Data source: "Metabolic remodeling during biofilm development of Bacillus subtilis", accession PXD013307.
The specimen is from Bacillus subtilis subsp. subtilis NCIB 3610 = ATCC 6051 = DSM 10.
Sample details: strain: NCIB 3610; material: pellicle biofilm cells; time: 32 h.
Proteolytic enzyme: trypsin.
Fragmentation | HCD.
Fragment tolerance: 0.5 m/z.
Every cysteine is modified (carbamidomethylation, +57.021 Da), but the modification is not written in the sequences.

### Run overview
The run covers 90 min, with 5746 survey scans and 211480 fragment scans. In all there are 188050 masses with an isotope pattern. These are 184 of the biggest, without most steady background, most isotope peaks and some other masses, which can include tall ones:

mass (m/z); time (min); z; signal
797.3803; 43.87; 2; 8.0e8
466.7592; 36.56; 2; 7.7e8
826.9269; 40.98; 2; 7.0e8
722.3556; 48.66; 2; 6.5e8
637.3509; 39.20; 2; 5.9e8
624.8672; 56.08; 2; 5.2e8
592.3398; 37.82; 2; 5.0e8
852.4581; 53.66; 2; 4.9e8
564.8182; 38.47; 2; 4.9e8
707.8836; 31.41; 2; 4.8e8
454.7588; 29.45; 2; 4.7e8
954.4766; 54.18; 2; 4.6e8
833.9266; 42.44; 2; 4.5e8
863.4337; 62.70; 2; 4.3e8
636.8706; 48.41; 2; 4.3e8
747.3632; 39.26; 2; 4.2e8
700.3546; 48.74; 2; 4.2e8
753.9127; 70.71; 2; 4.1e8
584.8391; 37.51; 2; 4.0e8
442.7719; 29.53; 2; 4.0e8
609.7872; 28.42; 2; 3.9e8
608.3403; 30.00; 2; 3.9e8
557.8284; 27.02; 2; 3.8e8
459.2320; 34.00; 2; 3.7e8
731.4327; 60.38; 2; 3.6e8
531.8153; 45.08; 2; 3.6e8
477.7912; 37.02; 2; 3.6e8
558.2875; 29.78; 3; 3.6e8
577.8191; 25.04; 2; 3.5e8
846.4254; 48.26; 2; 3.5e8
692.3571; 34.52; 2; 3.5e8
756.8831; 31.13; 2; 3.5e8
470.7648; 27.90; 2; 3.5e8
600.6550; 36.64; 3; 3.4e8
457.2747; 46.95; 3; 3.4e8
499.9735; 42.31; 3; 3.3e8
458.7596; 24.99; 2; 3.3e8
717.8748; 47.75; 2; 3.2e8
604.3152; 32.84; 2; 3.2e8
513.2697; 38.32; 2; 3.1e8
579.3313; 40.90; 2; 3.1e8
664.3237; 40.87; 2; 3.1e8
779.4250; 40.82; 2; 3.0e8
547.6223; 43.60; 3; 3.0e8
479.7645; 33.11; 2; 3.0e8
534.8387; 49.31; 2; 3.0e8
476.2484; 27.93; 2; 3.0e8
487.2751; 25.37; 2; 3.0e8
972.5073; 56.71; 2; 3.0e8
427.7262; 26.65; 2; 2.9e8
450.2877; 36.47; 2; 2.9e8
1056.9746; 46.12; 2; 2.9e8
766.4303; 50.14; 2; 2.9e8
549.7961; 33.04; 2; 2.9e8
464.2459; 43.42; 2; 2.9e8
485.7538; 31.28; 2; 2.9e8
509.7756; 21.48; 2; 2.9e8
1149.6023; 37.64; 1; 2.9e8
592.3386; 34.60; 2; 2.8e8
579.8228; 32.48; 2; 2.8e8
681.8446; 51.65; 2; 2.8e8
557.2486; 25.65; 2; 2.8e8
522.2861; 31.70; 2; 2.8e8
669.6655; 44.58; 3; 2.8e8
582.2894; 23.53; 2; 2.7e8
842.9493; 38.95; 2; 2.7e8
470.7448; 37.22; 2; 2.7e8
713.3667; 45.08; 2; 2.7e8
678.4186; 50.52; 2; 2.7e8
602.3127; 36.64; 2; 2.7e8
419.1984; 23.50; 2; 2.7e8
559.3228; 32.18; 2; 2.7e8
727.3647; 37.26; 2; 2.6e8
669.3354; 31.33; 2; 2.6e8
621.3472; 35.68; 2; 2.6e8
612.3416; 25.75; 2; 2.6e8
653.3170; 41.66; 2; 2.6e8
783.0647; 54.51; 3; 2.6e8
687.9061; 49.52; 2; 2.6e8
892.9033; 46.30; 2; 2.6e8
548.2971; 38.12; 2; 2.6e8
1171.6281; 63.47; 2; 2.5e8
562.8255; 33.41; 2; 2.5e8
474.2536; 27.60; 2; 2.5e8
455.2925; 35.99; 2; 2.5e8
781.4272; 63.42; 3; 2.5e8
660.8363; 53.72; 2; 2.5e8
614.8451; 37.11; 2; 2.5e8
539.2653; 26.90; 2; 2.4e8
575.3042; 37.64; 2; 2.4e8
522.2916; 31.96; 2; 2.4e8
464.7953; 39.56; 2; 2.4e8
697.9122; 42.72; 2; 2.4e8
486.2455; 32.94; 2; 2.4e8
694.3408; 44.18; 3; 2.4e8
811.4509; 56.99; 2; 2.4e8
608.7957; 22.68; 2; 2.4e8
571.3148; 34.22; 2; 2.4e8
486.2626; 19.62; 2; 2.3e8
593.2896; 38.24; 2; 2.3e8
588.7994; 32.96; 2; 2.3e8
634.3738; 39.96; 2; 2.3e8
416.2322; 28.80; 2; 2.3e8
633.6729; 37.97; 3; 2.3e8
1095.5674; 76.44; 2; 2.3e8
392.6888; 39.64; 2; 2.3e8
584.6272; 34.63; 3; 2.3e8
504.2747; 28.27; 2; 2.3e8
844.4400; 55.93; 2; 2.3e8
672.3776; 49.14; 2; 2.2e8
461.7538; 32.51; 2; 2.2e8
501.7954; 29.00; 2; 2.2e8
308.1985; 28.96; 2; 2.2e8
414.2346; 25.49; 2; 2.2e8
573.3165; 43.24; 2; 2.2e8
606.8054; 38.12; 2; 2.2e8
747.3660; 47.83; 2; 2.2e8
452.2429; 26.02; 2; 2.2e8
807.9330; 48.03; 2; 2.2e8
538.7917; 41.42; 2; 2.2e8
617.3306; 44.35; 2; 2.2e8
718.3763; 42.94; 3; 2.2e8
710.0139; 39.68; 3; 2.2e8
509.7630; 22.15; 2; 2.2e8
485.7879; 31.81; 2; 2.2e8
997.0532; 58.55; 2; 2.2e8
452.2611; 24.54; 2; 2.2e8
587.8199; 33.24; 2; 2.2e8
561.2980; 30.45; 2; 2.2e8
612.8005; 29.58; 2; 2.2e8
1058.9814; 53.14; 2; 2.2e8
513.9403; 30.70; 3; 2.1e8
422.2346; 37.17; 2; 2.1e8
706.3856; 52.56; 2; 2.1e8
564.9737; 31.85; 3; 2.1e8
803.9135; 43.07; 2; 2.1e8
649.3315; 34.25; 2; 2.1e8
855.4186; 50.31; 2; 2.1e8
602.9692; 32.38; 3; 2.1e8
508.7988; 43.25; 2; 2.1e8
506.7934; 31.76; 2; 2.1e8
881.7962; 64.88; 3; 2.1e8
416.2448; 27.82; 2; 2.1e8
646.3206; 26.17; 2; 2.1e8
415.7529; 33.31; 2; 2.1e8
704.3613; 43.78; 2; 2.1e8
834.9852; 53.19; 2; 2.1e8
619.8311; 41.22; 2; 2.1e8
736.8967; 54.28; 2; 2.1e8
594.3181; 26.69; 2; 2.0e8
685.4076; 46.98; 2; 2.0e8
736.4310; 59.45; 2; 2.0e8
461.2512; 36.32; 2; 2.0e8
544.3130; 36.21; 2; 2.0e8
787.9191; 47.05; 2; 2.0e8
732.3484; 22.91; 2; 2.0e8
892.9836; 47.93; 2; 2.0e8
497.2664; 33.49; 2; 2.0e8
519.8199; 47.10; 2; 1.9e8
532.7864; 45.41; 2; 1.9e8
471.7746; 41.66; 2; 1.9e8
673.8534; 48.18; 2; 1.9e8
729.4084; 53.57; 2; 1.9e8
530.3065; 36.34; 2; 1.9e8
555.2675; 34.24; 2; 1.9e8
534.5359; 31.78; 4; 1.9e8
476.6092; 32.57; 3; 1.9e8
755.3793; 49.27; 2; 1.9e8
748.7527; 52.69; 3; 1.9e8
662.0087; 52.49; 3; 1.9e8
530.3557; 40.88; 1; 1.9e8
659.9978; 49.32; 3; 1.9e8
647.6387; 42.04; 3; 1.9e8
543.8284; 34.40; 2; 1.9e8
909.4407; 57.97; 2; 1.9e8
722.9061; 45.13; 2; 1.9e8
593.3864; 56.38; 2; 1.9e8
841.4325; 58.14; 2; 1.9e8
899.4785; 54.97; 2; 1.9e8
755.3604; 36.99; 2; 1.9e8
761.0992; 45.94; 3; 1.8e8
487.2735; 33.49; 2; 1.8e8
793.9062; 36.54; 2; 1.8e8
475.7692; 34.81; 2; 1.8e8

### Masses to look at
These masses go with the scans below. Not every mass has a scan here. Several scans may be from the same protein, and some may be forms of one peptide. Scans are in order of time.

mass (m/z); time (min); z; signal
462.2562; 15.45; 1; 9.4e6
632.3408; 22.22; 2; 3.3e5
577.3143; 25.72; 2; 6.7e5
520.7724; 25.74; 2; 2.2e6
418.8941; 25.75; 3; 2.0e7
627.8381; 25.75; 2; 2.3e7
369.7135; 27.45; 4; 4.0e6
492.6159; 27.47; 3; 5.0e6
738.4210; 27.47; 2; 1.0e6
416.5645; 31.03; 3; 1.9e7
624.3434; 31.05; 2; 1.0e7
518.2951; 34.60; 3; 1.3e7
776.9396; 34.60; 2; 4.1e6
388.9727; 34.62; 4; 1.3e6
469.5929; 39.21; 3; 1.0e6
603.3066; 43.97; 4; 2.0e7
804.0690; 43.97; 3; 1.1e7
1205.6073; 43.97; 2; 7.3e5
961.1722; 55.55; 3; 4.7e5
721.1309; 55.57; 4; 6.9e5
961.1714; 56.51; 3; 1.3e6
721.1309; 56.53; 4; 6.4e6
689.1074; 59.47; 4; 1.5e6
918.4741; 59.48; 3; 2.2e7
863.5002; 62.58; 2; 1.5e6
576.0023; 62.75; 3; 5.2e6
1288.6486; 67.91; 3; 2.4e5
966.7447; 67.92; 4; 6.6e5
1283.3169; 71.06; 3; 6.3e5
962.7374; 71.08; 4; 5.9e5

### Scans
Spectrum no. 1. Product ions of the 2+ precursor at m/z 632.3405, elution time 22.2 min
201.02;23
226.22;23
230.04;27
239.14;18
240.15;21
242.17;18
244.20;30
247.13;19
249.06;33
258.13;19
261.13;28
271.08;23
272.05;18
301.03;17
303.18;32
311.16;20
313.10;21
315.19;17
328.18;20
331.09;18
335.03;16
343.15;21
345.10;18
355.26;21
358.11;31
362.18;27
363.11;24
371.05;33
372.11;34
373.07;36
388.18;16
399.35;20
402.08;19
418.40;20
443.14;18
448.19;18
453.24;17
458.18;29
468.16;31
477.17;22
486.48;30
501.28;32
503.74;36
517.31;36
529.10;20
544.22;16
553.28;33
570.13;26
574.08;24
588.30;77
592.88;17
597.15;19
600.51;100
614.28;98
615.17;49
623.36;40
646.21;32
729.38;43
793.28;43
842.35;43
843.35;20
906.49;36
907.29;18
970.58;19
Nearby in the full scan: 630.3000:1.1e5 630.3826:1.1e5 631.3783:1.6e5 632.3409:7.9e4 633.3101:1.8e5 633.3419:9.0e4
Peptide call: SAAQLM[+15.9949]ETIRK
Confidence: 99%
Other candidates: none close
Source protein: Dihydroxy-acid dehydratase (ilvD, P51785)
Peak annotations:
230.04	b3
303.18	y2
358.11	b4
453.24	b5-H2O
517.31	y4
553.28	y9^2+
623.36	precursor-H2O^2+
646.21	y5
793.28	y6
906.49	y7

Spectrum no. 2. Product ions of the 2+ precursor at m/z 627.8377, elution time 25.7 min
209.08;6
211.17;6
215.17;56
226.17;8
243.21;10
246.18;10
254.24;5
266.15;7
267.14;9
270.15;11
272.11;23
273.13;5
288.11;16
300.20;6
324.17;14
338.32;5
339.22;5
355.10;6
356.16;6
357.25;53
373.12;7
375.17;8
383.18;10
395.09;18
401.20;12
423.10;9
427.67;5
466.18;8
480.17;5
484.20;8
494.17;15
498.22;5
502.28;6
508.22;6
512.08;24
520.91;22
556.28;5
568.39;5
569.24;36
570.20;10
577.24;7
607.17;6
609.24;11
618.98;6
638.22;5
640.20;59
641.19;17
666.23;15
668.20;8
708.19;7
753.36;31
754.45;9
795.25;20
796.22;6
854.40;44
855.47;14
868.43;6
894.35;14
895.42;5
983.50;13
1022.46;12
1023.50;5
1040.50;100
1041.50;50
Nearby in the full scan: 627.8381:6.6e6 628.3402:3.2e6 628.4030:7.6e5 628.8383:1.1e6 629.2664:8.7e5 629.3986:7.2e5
Peptide call: TLGETIAGHEVK
Confidence: 99%
Other candidates: none close
Source protein: Dihydroxy-acid dehydratase (ilvD, P51785)
Peak annotations:
215.17	b2
246.18	y2
254.24	b3-H2O
272.11	b3
373.12	a4
375.17	y3
383.18	b4-H2O
401.20	b4
427.67	y8^2+
484.20	b5-H2O
494.17	y4-H2O
502.28	b5
520.91	y10^2+
569.24	y5
570.20	y5 isotope
577.24	y11^2+
618.98	precursor-H2O^2+
640.20	y6
641.19	y6 isotope
753.36	y7
754.45	y7 isotope
854.40	y8
855.47	y8 isotope
983.50	y9
1022.46	y10-H2O
1040.50	y10
1041.50	y10 isotope

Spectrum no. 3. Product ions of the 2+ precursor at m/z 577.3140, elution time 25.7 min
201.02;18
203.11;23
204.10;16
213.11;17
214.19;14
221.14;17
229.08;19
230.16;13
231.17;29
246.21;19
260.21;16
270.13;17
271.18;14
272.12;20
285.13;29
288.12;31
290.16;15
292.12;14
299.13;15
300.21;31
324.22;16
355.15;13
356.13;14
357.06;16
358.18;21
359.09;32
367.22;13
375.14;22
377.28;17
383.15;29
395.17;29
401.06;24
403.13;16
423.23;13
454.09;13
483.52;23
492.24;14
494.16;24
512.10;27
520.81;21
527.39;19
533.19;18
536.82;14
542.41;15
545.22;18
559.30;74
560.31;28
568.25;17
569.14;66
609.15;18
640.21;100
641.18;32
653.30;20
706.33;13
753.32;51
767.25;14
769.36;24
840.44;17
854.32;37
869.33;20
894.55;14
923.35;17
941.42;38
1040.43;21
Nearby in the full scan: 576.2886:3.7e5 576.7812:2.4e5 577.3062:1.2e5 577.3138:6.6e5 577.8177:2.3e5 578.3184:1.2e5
Relative to scan 2, the neutral mass is about 101.05 Da lighter. Shared peaks include that scan's y2, y3, y5, y6, y7, y8, y10 and y10^2+. Shifted by that mass, divided by the ion's charge: scan 2's b4 to 300.21 (b3 here), b5 to 401.06 (b4 here), y8^2+ to 377.28 (y7^2+ here).
Peptide call: LGETIAGHEVK
Confidence: 99%
Other candidates: none close
Source protein: Dihydroxy-acid dehydratase (ilvD, P51785)
Peak annotations:
229.08	y2-NH3
246.21	y2
272.12	a3
285.13	y5^2+
300.21	b3
357.06	y3-H2O
375.14	y3
377.28	y7^2+
383.15	b4-H2O
401.06	b4
492.24	y9^2+
494.16	y4-H2O
512.10	y4
520.81	y10^2+
568.25	precursor-H2O^2+
569.14	y5
640.21	y6
641.18	y6 isotope
753.32	y7
854.32	y8
1040.43	y10

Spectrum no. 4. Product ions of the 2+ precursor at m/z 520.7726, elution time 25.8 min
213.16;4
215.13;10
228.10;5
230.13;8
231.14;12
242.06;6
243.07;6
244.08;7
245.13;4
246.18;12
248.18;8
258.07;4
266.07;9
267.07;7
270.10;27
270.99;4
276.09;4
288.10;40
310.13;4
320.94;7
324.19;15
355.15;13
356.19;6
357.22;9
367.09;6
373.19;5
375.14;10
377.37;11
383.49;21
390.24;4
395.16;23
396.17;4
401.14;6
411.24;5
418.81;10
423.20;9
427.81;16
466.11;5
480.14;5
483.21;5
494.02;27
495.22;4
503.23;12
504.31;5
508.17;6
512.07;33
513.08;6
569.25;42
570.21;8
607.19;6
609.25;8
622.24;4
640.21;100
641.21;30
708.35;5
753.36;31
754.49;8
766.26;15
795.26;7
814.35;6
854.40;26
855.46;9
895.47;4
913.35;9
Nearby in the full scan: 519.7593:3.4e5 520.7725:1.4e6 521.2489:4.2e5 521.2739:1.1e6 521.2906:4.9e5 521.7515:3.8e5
Compared with scan 3, the neutral mass is about 113.08 Da lighter. The two peak together, so the shorter may have broken off the longer in the ion source. Recurring here: that scan's y2, y3, y5, y6, y7, y7^2+ and y8. Shifted by that mass: scan 3's b4 to 288.10 (b3 here).
Peptide call: GETIAGHEVK
Confidence: 99%
Other candidates: none close
Source protein: Dihydroxy-acid dehydratase (ilvD, P51785)
Peak annotations:
228.10	y2-H2O
246.18	y2
270.10	b3-H2O
288.10	b3
357.22	y3-H2O
373.19	a4
375.14	y3
377.37	y7^2+
401.14	b4
418.81	y8-H2O^2+
427.81	y8^2+
569.25	y5
570.21	y5 isotope
622.24	y6-H2O
640.21	y6
641.21	y6 isotope
753.36	y7
754.49	y7 isotope
795.26	b8
854.40	y8
855.46	y8 isotope

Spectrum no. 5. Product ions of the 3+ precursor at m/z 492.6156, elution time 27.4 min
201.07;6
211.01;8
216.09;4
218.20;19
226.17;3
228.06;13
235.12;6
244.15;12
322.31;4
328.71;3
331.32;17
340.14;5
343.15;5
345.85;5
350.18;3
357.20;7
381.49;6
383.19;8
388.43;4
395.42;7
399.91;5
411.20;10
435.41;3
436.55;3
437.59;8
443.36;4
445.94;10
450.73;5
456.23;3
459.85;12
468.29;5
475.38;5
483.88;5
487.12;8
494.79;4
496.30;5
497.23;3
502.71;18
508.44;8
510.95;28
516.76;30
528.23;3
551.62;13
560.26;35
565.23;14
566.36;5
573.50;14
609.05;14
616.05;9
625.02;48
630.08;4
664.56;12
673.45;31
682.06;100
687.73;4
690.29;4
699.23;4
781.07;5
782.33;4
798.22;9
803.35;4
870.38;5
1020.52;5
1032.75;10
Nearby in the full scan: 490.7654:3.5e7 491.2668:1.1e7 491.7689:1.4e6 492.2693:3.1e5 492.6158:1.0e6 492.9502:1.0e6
Peptide call: INEVAERVPHLAK
Confidence: 99%
Other candidates: none close
Source protein: Dihydroxy-acid dehydratase (ilvD, P51785)
Peak annotations:
211.01	b2-NH3
218.20	y2
228.06	b2
328.71	b6^2+
331.32	y3
340.14	b3-NH3
357.20	b3
411.20	y7^2+ or y11-H2O^3+
468.29	y4
475.38	y8^2+
510.95	y9^2+
551.62	y10-H2O^2+
560.26	y10^2+
565.23	y5
566.36	y5 isotope
573.50	b10^2+
616.05	y11-H2O^2+
625.02	y11^2+
630.08	b11^2+
664.56	y6
682.06	y12^2+
1020.52	y9

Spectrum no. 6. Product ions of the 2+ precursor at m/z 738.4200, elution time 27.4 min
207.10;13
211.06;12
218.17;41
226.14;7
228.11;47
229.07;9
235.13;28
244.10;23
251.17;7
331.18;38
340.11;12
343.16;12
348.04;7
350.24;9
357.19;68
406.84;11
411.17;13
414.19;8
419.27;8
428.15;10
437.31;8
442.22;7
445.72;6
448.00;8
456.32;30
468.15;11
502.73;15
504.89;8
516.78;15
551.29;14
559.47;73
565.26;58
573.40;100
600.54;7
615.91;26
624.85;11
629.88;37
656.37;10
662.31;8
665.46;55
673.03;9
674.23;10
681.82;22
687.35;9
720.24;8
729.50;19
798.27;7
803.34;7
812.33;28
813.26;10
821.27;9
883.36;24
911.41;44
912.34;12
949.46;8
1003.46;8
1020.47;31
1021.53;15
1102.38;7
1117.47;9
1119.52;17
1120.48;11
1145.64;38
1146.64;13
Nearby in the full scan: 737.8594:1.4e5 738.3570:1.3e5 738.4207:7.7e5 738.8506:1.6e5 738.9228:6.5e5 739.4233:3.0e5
The same neutral mass as scan 5, in a different charge state and at about the same time. Shared peaks include that scan's b11^2+, y2, y3, y4, y5, y9, y11^2+ and y12^2+.
Peptide call: INEVAERVPHLAK
Confidence: 99%
Other candidates: none close
Source protein: Dihydroxy-acid dehydratase (ilvD, P51785)
Peak annotations:
211.06	b2-NH3
218.17	y2
228.11	b2
331.18	y3
340.11	b3-NH3
357.19	b3
406.84	b7^2+
428.15	a4
456.32	b4
468.15	y4
504.89	b9^2+
565.26	y5
573.40	b10^2+
624.85	y11^2+
629.88	b11^2+
656.37	b6
665.46	b12^2+
681.82	y12^2+
729.50	precursor-H2O^2+
803.34	y7-NH3
812.33	b7
813.26	b7 isotope
911.41	b8
912.34	b8 isotope
949.46	y8
1003.46	y9-NH3
1020.47	y9
1021.53	y9 isotope
1119.52	y10
1120.48	y10 isotope
1145.64	b10
1146.64	b10 isotope

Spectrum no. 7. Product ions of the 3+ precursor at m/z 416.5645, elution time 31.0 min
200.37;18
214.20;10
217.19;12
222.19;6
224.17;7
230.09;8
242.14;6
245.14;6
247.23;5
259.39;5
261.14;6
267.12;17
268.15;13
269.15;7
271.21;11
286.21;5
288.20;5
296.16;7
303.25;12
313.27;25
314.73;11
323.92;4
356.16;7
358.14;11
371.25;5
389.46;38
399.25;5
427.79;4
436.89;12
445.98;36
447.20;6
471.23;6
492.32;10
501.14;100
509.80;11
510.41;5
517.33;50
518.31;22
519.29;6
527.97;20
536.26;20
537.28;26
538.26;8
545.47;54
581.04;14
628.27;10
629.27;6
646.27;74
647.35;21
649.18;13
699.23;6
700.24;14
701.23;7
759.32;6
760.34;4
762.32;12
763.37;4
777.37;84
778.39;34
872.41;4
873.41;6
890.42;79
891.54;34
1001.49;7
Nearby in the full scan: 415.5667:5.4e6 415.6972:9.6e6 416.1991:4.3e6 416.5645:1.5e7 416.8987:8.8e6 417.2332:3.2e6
Compared with scan 1, this peptide measures about 15.99 Da lighter. Shared peaks include scan 1's b3, b4, y2, y4 and y5. Moved by the same mass, divided by the ion's charge: scan 1's y6 to 777.37, y7 to 890.42, y9^2+ to 545.47.
Peptide call: SAAQLMETIRK
Confidence: 99%
Other candidates: none close
Source protein: Dihydroxy-acid dehydratase (ilvD, P51785)
Peak annotations:
230.09	b3
286.21	y2-NH3
303.25	y2
314.73	y5-H2O^2+
358.14	b4
389.46	y6^2+
399.25	y3-NH3
436.89	y7-H2O^2+
445.98	y7^2+
471.23	b5
509.80	y8^2+
517.33	y4
518.31	y4 isotope
536.26	y9-H2O^2+
545.47	y9^2+
581.04	y10^2+
646.27	y5
647.35	y5 isotope
777.37	y6
778.39	y6 isotope
872.41	y7-H2O
873.41	y7-NH3
890.42	y7
891.54	y7 isotope
1001.49	y8-NH3

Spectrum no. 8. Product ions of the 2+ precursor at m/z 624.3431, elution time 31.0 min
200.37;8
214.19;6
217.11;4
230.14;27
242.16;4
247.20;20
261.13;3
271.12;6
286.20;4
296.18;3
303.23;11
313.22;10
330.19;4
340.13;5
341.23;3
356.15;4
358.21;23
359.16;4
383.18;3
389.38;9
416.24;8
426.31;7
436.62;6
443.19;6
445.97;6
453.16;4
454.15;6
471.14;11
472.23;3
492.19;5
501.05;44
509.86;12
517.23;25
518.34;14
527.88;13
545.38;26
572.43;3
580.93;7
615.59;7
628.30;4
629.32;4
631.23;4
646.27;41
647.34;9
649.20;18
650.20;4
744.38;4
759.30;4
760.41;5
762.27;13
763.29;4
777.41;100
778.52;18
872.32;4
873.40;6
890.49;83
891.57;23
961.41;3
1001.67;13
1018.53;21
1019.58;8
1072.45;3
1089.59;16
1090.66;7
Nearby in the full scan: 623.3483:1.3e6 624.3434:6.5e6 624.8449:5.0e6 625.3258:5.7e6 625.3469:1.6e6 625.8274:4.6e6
Same neutral mass as scan 7, at another charge and at about the same time. Shared peaks include scan 7's y4, y5, y6, y6^2+, y7, y8^2+, y9^2+ and y10^2+.
Peptide call: SAAQLMETIRK
Confidence: 99%
Other candidates: none close
Source protein: Dihydroxy-acid dehydratase (ilvD, P51785)
Peak annotations:
230.14	b3
286.20	y2-NH3
303.23	y2
330.19	a4
340.13	b4-H2O
358.21	b4
359.16	b4 isotope
389.38	y6^2+
416.24	y3
453.16	b5-H2O
454.15	b5-NH3
471.14	b5
472.23	b5 isotope
501.05	y8-H2O^2+
509.86	y8^2+
517.23	y4
545.38	y9^2+
580.93	y10^2+
628.30	y5-H2O
629.32	y5-NH3
646.27	y5
647.34	y5 isotope
760.41	y6-NH3
777.41	y6
778.52	y6 isotope
873.40	y7-NH3
890.49	y7
891.57	y7 isotope
1018.53	y8
1019.58	y8 isotope
1089.59	y9
1090.66	y9 isotope

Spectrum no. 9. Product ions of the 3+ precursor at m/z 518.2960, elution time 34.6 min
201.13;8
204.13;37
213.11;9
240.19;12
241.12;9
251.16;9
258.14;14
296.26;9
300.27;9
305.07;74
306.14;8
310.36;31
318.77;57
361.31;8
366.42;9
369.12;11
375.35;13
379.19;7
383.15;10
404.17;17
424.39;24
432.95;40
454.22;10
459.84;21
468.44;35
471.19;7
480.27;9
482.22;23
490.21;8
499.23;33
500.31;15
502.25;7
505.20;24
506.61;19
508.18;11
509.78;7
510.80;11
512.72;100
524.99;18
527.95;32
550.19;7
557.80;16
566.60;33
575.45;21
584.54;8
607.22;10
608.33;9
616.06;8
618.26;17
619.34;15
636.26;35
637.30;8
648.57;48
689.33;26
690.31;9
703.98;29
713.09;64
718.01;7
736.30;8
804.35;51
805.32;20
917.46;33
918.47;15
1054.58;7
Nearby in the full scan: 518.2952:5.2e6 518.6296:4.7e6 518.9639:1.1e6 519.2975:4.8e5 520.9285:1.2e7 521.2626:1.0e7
Peptide call: KEGALHLDALTVTGK
Confidence: 99%
Other candidates: none close
Source protein: Dihydroxy-acid dehydratase (ilvD, P51785)
Peak annotations:
204.13	y2
258.14	b2
305.07	y3
318.77	b6^2+
369.12	b4-NH3
375.35	b7^2+
404.17	y4
432.95	b8^2+
468.44	b9^2+
471.19	a5
482.22	b5-NH3
499.23	b5
500.31	b5 isotope
505.20	y5
524.99	b10^2+
527.95	y10^2+
575.45	b11^2+ or y11-H2O^2+
584.54	y11^2+
618.26	y6
636.26	b6
637.30	b6 isotope
648.57	y13^2+
689.33	y7
690.31	y7 isotope
703.98	b14^2+ or y14-H2O^2+
713.09	y14^2+
804.35	y8
805.32	y8 isotope
917.46	y9
918.47	y9 isotope
1054.58	y10

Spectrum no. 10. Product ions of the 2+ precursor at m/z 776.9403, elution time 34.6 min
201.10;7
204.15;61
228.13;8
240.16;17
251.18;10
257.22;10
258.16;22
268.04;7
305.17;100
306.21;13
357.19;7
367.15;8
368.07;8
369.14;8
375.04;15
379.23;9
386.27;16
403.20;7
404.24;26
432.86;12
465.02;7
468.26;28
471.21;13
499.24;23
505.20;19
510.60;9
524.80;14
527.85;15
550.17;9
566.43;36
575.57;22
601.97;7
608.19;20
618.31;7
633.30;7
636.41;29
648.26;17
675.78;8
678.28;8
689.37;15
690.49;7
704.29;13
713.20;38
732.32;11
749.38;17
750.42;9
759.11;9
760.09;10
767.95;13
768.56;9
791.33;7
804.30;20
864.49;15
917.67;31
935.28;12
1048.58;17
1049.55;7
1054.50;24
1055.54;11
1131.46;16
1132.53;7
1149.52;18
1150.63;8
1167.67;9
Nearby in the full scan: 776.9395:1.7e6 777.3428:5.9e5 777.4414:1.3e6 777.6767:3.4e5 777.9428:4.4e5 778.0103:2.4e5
The same neutral mass as scan 9, at another charge and at about the same time. The peaks in common include scan 9's y5, y7, y8, y9, y10, y10^2+, y13^2+ and y14^2+.
Peptide call: KEGALHLDALTVTGK
Confidence: 99%
Other candidates: none close
Source protein: Dihydroxy-acid dehydratase (ilvD, P51785)
Peak annotations:
204.15	y2
240.16	b2-H2O
258.16	b2
305.17	y3
386.27	b4 or y4-H2O
403.20	y8^2+
404.24	y4
432.86	b8^2+
468.26	b9^2+
471.21	a5
499.24	b5
505.20	y5
524.80	b10^2+
527.85	y10^2+
566.43	b11-H2O^2+
636.41	b6
648.26	y13^2+
689.37	y7
690.49	y7 isotope
713.20	y14^2+
732.32	b7-NH3
749.38	b7
750.42	b7 isotope
767.95	precursor-H2O^2+
804.30	y8
864.49	b8
917.67	y9
1048.58	b10
1049.55	b10 isotope
1054.50	y10
1055.54	y10 isotope
1149.52	b11
1167.67	y11

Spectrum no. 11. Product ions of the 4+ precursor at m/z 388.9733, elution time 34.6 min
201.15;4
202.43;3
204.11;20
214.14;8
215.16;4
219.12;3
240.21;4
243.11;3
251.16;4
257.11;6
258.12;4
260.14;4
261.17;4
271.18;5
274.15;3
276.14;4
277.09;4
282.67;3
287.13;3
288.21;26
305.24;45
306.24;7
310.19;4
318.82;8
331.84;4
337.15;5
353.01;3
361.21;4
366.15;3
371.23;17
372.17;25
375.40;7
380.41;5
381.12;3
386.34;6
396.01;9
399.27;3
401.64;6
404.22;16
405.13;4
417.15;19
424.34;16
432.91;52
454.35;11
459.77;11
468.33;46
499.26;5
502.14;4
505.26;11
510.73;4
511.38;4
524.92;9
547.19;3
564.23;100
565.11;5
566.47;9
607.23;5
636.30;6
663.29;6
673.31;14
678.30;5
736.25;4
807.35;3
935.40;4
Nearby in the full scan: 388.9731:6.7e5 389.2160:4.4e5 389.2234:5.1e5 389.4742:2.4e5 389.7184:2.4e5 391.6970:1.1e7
Same neutral mass as scan 10, in a different charge state and at about the same time. Recurring here: that scan's b6, b8^2+, b9^2+, b10^2+, y2, y3, y4 and y5.
Peptide call: KEGALHLDALTVTGK
Confidence: 99%
Other candidates: none close
Source protein: Dihydroxy-acid dehydratase (ilvD, P51785)
Peak annotations:
204.11	y2
288.21	y3-NH3
305.24	y3
318.82	b6^2+
404.22	y4
405.13	y4 isotope
417.15	b12^3+
432.91	b8^2+
468.33	b9^2+
499.26	b5
505.26	y5
524.92	b10^2+
566.47	b11-H2O^2+
636.30	b6
935.40	b9

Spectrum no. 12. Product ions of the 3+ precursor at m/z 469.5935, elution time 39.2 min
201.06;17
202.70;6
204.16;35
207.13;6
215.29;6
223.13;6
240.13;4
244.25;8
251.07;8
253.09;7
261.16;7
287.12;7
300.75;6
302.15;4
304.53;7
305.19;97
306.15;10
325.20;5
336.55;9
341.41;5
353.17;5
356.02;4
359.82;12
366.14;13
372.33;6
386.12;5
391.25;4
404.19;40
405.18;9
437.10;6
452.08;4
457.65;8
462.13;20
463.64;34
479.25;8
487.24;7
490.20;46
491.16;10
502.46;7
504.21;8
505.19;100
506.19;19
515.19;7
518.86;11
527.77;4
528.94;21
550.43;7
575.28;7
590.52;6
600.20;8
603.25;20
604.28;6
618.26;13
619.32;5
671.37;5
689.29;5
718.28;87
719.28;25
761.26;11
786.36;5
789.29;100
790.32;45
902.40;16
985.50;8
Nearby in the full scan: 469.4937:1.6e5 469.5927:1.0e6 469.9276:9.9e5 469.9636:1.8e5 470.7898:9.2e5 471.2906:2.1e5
Against scan 11, the neutral mass is about 146.11 Da lighter. Recurring here: that scan's y2, y3, y4 and y5. Moved by the same mass, divided by the ion's charge: scan 11's b8^2+ to 359.82 (b7^2+ here), b9 to 789.29 (b8 here).
Peptide call: EGALHLD[-18.0106]ALTVTGK
Confidence: 65%
Other candidates: E[-18.0106]GALHLDALTVTGK [20%]
Source protein: Dihydroxy-acid dehydratase (ilvD, P51785)
Peak annotations (top candidate):
204.16	y2
240.13	b3-H2O
253.09	y5^2+
287.12	y3-H2O
305.19	y3
353.17	b4-H2O
359.82	b7^2+
404.19	y4
405.18	y4 isotope
463.64	precursor-H2O^3+
487.24	y5-H2O
490.20	b5-H2O
491.16	b5-H2O isotope
505.19	y5
506.19	y5 isotope
518.86	y10^2+
575.28	y11^2+
603.25	b6-H2O
604.28	b6-H2O isotope
618.26	y6
619.32	y6 isotope
671.37	y7-H2O
689.29	y7
718.28	b7
719.28	b7 isotope
786.36	y8
789.29	b8
790.32	b8 isotope
902.40	b9
985.50	b10-H2O

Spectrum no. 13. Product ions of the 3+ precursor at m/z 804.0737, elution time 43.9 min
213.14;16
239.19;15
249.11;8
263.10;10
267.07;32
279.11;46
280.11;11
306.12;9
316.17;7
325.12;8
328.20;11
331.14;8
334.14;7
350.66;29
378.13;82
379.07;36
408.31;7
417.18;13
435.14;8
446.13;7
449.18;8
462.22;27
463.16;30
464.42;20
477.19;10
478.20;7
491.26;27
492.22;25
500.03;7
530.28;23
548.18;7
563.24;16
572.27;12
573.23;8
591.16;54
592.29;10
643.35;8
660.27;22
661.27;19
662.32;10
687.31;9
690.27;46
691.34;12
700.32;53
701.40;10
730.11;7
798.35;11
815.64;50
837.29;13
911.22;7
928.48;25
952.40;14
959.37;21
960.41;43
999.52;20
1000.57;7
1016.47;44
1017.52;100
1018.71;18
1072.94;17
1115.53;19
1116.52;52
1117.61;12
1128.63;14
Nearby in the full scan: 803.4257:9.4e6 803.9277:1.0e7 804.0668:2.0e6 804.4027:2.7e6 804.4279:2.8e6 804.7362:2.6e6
Peptide call: HEGPAVVFDSQDEALDGIINRK
Confidence: 99%
Other candidates: none close
Source protein: Dihydroxy-acid dehydratase (ilvD, P51785)
Peak annotations:
249.11	b2-H2O
267.07	b2
306.12	b3-H2O
350.66	y6^2+
408.31	y7^2+
417.18	y3
477.19	b9^2+
530.28	y4
563.24	a6
591.16	b6
592.29	b6 isotope
643.35	y5
690.27	b7
691.34	b7 isotope
700.32	y6
701.40	y6 isotope
730.11	y13^2+
837.29	b8
928.48	y8
952.40	b9
960.41	y17^2+
999.52	y9
1000.57	y9 isotope
1072.94	y20^2+
1128.63	y10

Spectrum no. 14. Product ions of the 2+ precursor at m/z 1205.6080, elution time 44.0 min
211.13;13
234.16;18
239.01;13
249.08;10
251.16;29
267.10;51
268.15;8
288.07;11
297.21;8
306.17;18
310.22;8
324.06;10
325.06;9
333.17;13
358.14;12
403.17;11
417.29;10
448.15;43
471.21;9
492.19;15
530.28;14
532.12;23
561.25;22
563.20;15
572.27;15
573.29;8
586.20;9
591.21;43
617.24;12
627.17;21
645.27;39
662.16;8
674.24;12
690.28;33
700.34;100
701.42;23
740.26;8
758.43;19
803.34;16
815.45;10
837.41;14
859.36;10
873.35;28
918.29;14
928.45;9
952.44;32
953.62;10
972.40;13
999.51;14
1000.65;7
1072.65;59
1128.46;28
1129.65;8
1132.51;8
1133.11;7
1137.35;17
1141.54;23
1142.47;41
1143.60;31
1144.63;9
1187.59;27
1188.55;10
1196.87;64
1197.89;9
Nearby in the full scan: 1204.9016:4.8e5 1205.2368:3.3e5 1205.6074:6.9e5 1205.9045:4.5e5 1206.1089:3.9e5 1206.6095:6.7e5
The same neutral mass as scan 13, at another charge and at about the same time. Recurring here: scan 13's b8, b9, y3, y4, y6, y8, y9 and y20^2+.
Peptide call: HEGPAVVFDSQDEALDGIINRK
Confidence: 99%
Other candidates: none close
Source protein: Dihydroxy-acid dehydratase (ilvD, P51785)
Peak annotations:
239.01	a2
249.08	b2-H2O
267.10	b2
324.06	b3
403.17	b4-H2O
417.29	y3
492.19	b5
530.28	y4
563.20	a6
591.21	b6
662.16	a7
690.28	b7
700.34	y6
701.42	y6 isotope
815.45	y7
837.41	b8
928.45	y8
952.44	b9
953.62	b9 isotope
999.51	y9
1000.65	y9 isotope
1072.65	y20^2+
1132.51	b21^2+
1196.87	precursor-H2O^2+

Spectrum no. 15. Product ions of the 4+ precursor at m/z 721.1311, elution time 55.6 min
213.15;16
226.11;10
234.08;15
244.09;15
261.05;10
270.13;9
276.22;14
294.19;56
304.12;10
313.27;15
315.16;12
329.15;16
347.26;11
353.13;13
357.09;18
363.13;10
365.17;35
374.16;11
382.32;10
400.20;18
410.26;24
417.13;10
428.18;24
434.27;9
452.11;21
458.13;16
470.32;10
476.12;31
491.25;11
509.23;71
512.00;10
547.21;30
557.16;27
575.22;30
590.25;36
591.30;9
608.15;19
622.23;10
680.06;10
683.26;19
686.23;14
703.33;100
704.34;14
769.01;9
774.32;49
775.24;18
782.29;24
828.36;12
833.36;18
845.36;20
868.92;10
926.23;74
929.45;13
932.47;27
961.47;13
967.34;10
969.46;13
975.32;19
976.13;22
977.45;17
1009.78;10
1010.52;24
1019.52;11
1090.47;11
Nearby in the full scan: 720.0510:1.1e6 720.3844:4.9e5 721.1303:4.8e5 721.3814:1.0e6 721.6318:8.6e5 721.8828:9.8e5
Peptide call: KLAPASDVFIEDLHEAGGVSAALNELSK
Confidence: 99%
Other candidates: none close
Source protein: Dihydroxy-acid dehydratase (ilvD, P51785)
Peak annotations:
234.08	y2
313.27	b3
329.15	y3-H2O
347.26	y3
410.26	b4
458.13	y4-H2O
476.12	y4
590.25	y5
591.30	y5 isotope
683.26	b7
686.23	y6-NH3
703.33	y6
704.34	y6 isotope
769.01	b14^2+
774.32	y7
775.24	y7 isotope
782.29	b8
828.36	y8-NH3
833.36	b15^2+
845.36	y8
868.92	b16^2+
926.23	b18^2+
929.45	b9
932.47	y9
975.32	b19^2+
977.45	y19^2+
1090.47	b22^2+

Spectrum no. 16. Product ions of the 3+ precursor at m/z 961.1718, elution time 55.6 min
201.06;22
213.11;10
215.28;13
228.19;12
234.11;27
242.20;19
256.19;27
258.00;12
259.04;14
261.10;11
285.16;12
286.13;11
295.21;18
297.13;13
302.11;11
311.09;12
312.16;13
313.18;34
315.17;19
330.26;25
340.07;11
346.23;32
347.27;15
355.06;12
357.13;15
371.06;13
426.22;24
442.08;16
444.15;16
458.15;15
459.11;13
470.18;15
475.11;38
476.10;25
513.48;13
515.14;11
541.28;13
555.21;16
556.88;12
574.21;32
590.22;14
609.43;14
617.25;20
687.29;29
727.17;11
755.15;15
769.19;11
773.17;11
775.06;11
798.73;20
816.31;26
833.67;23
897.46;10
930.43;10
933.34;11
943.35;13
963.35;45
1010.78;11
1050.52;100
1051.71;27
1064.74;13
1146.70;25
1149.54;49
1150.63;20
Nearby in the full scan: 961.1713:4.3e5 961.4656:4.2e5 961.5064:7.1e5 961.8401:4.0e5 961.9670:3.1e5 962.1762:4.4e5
The same neutral mass as scan 15, at another charge and at about the same time. Shared peaks include that scan's b3, b14^2+, b15^2+, y2 and y5.
Peptide call: KLAPASDVFIEDLHEAGGVSAALNELSK
Confidence: 65%
Other candidates: none close
Source protein: Dihydroxy-acid dehydratase (ilvD, P51785), if the peptide is right
Peak annotations:
234.11	y2
242.20	b2
285.16	a3 or b6^2+
295.21	b3-H2O
313.18	b3
590.22	y5
769.19	b14^2+
798.73	y16^2+
833.67	b15^2+
897.46	b17^2+
1050.52	y20^2+
1146.70	b23^2+

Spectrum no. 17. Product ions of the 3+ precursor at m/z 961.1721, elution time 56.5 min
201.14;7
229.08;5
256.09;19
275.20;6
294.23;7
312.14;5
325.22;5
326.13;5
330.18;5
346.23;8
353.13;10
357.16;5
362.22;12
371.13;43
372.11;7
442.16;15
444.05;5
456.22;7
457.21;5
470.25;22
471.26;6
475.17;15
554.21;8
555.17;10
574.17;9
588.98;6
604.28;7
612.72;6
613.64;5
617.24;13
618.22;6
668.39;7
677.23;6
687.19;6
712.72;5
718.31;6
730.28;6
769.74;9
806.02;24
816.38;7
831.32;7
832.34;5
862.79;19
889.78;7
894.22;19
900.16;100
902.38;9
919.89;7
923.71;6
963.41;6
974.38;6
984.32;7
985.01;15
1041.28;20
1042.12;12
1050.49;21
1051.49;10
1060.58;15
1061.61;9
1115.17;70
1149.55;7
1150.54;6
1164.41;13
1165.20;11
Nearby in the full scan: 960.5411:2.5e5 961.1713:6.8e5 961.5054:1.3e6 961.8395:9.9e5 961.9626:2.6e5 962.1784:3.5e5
Peptide call: LAPASDVFIEDLHEAGGVSAALNELSKK
Confidence: 99%
Other candidates: none close
Source protein: Dihydroxy-acid dehydratase (ilvD, P51785)
Peak annotations:
275.20	y2
353.13	b4
362.22	y3
475.17	y4
555.17	b6
604.28	y5
718.31	y6
769.74	b14^2+
806.02	y16^2+
831.32	y7
862.79	y17^2+
900.16	y26^3+
902.38	y8
919.89	y18^2+
1041.28	y20^2+
1060.58	y10
1061.61	y10 isotope
1164.41	y22^2+

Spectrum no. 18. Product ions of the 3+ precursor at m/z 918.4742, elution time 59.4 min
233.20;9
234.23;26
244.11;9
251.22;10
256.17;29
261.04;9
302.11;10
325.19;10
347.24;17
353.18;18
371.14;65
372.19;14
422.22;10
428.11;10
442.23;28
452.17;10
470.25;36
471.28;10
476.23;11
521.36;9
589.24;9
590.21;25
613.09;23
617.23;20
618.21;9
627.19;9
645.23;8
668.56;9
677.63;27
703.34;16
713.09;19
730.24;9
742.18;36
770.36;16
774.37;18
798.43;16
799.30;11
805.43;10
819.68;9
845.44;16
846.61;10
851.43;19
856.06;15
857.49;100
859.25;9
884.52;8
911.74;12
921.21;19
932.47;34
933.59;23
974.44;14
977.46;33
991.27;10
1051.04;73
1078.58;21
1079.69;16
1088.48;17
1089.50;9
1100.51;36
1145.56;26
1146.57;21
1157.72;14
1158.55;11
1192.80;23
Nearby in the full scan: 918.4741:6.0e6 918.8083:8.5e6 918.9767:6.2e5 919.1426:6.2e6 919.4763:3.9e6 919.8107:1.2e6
Relative to scan 17, this peptide measures about 128.09 Da lighter. Shared peaks include that scan's b4. Moved by the same mass: scan 17's y3 to 234.23 (y2 here), y4 to 347.24 (y3 here), y5 to 476.23 (y4 here), y6 to 590.21 (y5 here), y7 to 703.34 (y6 here).
Peptide call: LAPASDVFIEDLHEAGGVSAALNELSK
Confidence: 99%
Other candidates: none close
Source protein: Dihydroxy-acid dehydratase (ilvD, P51785)
Peak annotations:
234.23	y2
325.19	a4
347.24	y3
353.18	b4
422.22	b5-H2O
476.23	y4
590.21	y5
703.34	y6
742.18	y15^2+
774.37	y7
798.43	y16^2+
845.44	y8
846.61	y8 isotope
856.06	y17^2+
857.49	y25^3+
932.47	y9
933.59	y9 isotope
977.46	y19^2+
1088.48	y11
1089.50	y11 isotope
1100.51	y21^2+
1145.56	y12
1146.57	y12 isotope
1157.72	y22^2+

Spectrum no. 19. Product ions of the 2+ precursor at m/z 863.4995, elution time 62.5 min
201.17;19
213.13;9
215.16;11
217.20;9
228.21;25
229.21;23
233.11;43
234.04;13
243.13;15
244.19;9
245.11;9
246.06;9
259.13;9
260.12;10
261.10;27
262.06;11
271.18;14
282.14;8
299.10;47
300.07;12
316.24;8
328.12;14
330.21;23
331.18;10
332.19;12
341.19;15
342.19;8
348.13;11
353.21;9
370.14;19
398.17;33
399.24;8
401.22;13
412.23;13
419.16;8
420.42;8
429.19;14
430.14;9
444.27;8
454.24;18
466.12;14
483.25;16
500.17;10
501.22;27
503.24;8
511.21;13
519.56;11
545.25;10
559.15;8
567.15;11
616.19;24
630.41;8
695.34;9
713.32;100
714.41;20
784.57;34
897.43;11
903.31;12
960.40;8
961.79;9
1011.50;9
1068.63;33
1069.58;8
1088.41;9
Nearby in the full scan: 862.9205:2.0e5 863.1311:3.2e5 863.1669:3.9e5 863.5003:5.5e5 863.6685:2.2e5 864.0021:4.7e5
Peptide call: GGLAVLFGNLAPDGAIIK
Confidence: 99%
Other candidates: none close
Source protein: Dihydroxy-acid dehydratase (ilvD, P51785)
Peak annotations:
228.21	b3
243.13	y2-NH3
260.12	y2
271.18	a4
282.14	b4-NH3
299.10	b4
370.14	a5
398.17	b5
399.24	b5 isotope
444.27	y4
483.25	a6 or y5-H2O
501.22	y5
511.21	b6
616.19	y6
630.41	a7
695.34	y7-H2O
713.32	y7
714.41	y7 isotope
784.57	y8
897.43	y9
1011.50	y10
1068.63	y11
1069.58	y11 isotope

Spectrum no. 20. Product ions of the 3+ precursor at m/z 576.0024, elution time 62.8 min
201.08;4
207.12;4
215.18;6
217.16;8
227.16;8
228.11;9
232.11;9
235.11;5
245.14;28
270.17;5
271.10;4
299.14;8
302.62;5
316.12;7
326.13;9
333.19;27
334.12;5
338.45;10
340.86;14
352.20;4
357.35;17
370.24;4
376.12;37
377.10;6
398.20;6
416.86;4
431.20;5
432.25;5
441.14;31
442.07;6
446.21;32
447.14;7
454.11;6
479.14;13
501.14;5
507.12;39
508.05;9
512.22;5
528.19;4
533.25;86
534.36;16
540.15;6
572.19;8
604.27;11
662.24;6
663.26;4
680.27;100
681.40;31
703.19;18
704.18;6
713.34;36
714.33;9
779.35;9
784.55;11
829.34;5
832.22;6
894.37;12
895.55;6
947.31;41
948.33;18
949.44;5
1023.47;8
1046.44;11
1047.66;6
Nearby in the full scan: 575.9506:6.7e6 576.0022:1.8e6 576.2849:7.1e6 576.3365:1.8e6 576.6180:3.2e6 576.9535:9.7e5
The same neutral mass as scan 19, in a different charge state and at about the same time. The peaks in common include that scan's b3, b4, b5, y7 and y8.
Peptide call: GGLAVLFGNLAPDGAIIK
Confidence: 90%
Other candidates: none close
Source protein: Dihydroxy-acid dehydratase (ilvD, P51785)
Peak annotations:
228.11	b3
299.14	b4
357.35	y7^2+
398.20	b5
507.12	b11^2+
604.27	b13-H2O^2+
713.34	y7
784.55	y8
829.34	b9

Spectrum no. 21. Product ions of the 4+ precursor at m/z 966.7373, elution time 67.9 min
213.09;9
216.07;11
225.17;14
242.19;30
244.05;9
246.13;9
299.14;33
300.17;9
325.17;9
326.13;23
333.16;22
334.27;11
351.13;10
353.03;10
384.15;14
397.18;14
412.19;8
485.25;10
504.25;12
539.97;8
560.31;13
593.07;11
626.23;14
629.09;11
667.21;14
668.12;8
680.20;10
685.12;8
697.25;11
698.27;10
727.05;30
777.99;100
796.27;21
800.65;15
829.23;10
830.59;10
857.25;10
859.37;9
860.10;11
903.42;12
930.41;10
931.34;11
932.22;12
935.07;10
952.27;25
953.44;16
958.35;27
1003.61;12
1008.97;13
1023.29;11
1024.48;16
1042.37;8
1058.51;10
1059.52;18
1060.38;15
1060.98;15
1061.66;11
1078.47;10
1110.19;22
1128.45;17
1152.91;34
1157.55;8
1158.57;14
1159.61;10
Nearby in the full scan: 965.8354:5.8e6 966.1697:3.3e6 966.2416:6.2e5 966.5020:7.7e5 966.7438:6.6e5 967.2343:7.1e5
Peptide call: AIDNAFALDM[+15.9949]ALGGSTNTVLHTLALANEAGVEYSLER
Confidence: 90%
Other candidates: none close
Source protein: Dihydroxy-acid dehydratase (ilvD, P51785)
Peak annotations:
485.25	b5
504.25	y4
667.21	y5
796.27	y6
931.34	b9
952.27	y8
953.44	y8 isotope
1023.29	y9
1078.47	b10
1152.91	y10

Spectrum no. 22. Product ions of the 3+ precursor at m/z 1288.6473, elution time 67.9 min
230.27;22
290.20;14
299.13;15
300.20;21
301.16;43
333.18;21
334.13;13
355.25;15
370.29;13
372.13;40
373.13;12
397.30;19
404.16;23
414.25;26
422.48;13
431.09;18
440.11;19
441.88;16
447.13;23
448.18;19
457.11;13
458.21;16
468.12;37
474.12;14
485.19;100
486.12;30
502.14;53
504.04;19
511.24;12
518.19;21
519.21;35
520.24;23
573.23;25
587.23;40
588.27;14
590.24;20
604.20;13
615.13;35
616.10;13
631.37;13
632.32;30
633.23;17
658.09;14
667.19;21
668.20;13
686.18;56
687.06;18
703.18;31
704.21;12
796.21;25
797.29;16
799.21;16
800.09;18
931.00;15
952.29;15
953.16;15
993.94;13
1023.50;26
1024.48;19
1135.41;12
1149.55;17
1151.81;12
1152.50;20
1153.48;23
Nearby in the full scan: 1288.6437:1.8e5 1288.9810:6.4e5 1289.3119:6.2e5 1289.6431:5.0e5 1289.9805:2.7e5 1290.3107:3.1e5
The same neutral mass as scan 21, in a different charge state and at about the same time. The peaks in common include that scan's b5, y5, y6, y8, y9 and y10.
Peptide call: AIDNAFALDM[+15.9949]ALGGSTNTVLHTLALANEAGVEYSLER
Confidence: 90%
Other candidates: none close
Source protein: Dihydroxy-acid dehydratase (ilvD, P51785)
Peak annotations:
300.20	b3
414.25	b4
468.12	b5-NH3
485.19	b5
486.12	b5 isotope
632.32	b6
667.19	y5
703.18	b7
704.21	b7 isotope
796.21	y6
797.29	y6 isotope
952.29	y8
993.94	y18^2+
1023.50	y9
1024.48	y9 isotope
1149.55	b11
1152.50	y10

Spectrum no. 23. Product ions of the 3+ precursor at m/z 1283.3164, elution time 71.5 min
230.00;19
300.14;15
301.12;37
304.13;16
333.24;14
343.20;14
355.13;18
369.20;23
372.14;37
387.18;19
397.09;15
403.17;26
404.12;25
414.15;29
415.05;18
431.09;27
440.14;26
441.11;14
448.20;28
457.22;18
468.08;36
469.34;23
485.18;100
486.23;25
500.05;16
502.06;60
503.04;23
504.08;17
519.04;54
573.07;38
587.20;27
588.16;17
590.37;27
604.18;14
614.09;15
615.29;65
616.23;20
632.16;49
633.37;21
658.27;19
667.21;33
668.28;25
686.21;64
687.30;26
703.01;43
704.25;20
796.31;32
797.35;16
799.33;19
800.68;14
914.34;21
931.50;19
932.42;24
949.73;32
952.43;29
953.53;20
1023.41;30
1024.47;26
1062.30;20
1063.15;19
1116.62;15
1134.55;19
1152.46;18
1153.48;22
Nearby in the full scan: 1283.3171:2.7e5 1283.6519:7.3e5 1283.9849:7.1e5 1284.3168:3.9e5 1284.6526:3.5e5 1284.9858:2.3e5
Relative to scan 22, this peptide measures about 15.99 Da lighter. The peaks in common include scan 22's b4, b5, b6, y5, y6, y8, y9 and y10.
Peptide call: AIDNAFALDMALGGSTNTVLHTLALANEAGVEYSLER
Confidence: 90%
Other candidates: none close
Source protein: Dihydroxy-acid dehydratase (ilvD, P51785)
Peak annotations:
300.14	b3
304.13	y2
397.09	b4-NH3
414.15	b4
448.20	y7^2+
485.18	b5
604.18	a6
632.16	b6
667.21	y5
686.21	b7-NH3
687.30	b7-NH3 isotope
796.31	y6
797.35	y6 isotope
799.33	b8-NH3
914.34	b9-NH3
932.42	b19^2+
952.43	y8
953.53	y8 isotope
1023.41	y9
1152.46	y10

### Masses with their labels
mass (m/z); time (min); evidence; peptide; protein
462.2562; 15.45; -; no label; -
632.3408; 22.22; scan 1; SAAQLM[+15.9949]ETIRK; ilvD
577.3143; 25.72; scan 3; LGETIAGHEVK; ilvD
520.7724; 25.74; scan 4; GETIAGHEVK; ilvD
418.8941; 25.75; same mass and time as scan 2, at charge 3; TLGETIAGHEVK; ilvD
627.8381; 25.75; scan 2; TLGETIAGHEVK; ilvD
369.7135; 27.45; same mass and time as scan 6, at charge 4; INEVAERVPHLAK; ilvD
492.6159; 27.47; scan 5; INEVAERVPHLAK; ilvD
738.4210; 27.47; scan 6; INEVAERVPHLAK; ilvD
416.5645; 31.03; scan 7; SAAQLMETIRK; ilvD
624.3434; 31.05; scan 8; SAAQLMETIRK; ilvD
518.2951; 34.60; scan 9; KEGALHLDALTVTGK; ilvD
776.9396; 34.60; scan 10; KEGALHLDALTVTGK; ilvD
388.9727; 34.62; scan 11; KEGALHLDALTVTGK; ilvD
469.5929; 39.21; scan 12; EGALHLD[-18.0106]ALTVTGK (site uncertain); ilvD
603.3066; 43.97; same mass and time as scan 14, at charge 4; HEGPAVVFDSQDEALDGIINRK; ilvD
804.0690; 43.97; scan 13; HEGPAVVFDSQDEALDGIINRK; ilvD
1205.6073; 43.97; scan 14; HEGPAVVFDSQDEALDGIINRK; ilvD
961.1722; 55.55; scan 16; KLAPASDVFIEDLHEAGGVSAALNELSK (uncertain); ilvD, if the peptide is right
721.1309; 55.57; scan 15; KLAPASDVFIEDLHEAGGVSAALNELSK; ilvD
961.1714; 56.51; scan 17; LAPASDVFIEDLHEAGGVSAALNELSKK; ilvD
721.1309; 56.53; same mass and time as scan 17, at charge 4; LAPASDVFIEDLHEAGGVSAALNELSKK; ilvD
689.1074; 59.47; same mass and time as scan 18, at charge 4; LAPASDVFIEDLHEAGGVSAALNELSK; ilvD
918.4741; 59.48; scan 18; LAPASDVFIEDLHEAGGVSAALNELSK; ilvD
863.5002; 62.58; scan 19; GGLAVLFGNLAPDGAIIK; ilvD
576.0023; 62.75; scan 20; GGLAVLFGNLAPDGAIIK; ilvD
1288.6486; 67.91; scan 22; AIDNAFALDM[+15.9949]ALGGSTNTVLHTLALANEAGVEYSLER; ilvD
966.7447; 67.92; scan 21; AIDNAFALDM[+15.9949]ALGGSTNTVLHTLALANEAGVEYSLER; ilvD
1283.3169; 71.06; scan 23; AIDNAFALDMALGGSTNTVLHTLALANEAGVEYSLER; ilvD
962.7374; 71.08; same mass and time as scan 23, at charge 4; AIDNAFALDMALGGSTNTVLHTLALANEAGVEYSLER; ilvD

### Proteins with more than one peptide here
- Scans 1, 2, 3, 4, 5, 6, 7, 8, 9, 10, 11, 12, 13, 14, 15, 17, 18, 19, 20, 21, 22 and 23: 13 peptides of Dihydroxy-acid dehydratase (ilvD, P51785). These scans cover residues 235-245, 257-360, 376-393 and 404-425 of its 558 residues. Scan 16 may belong here too.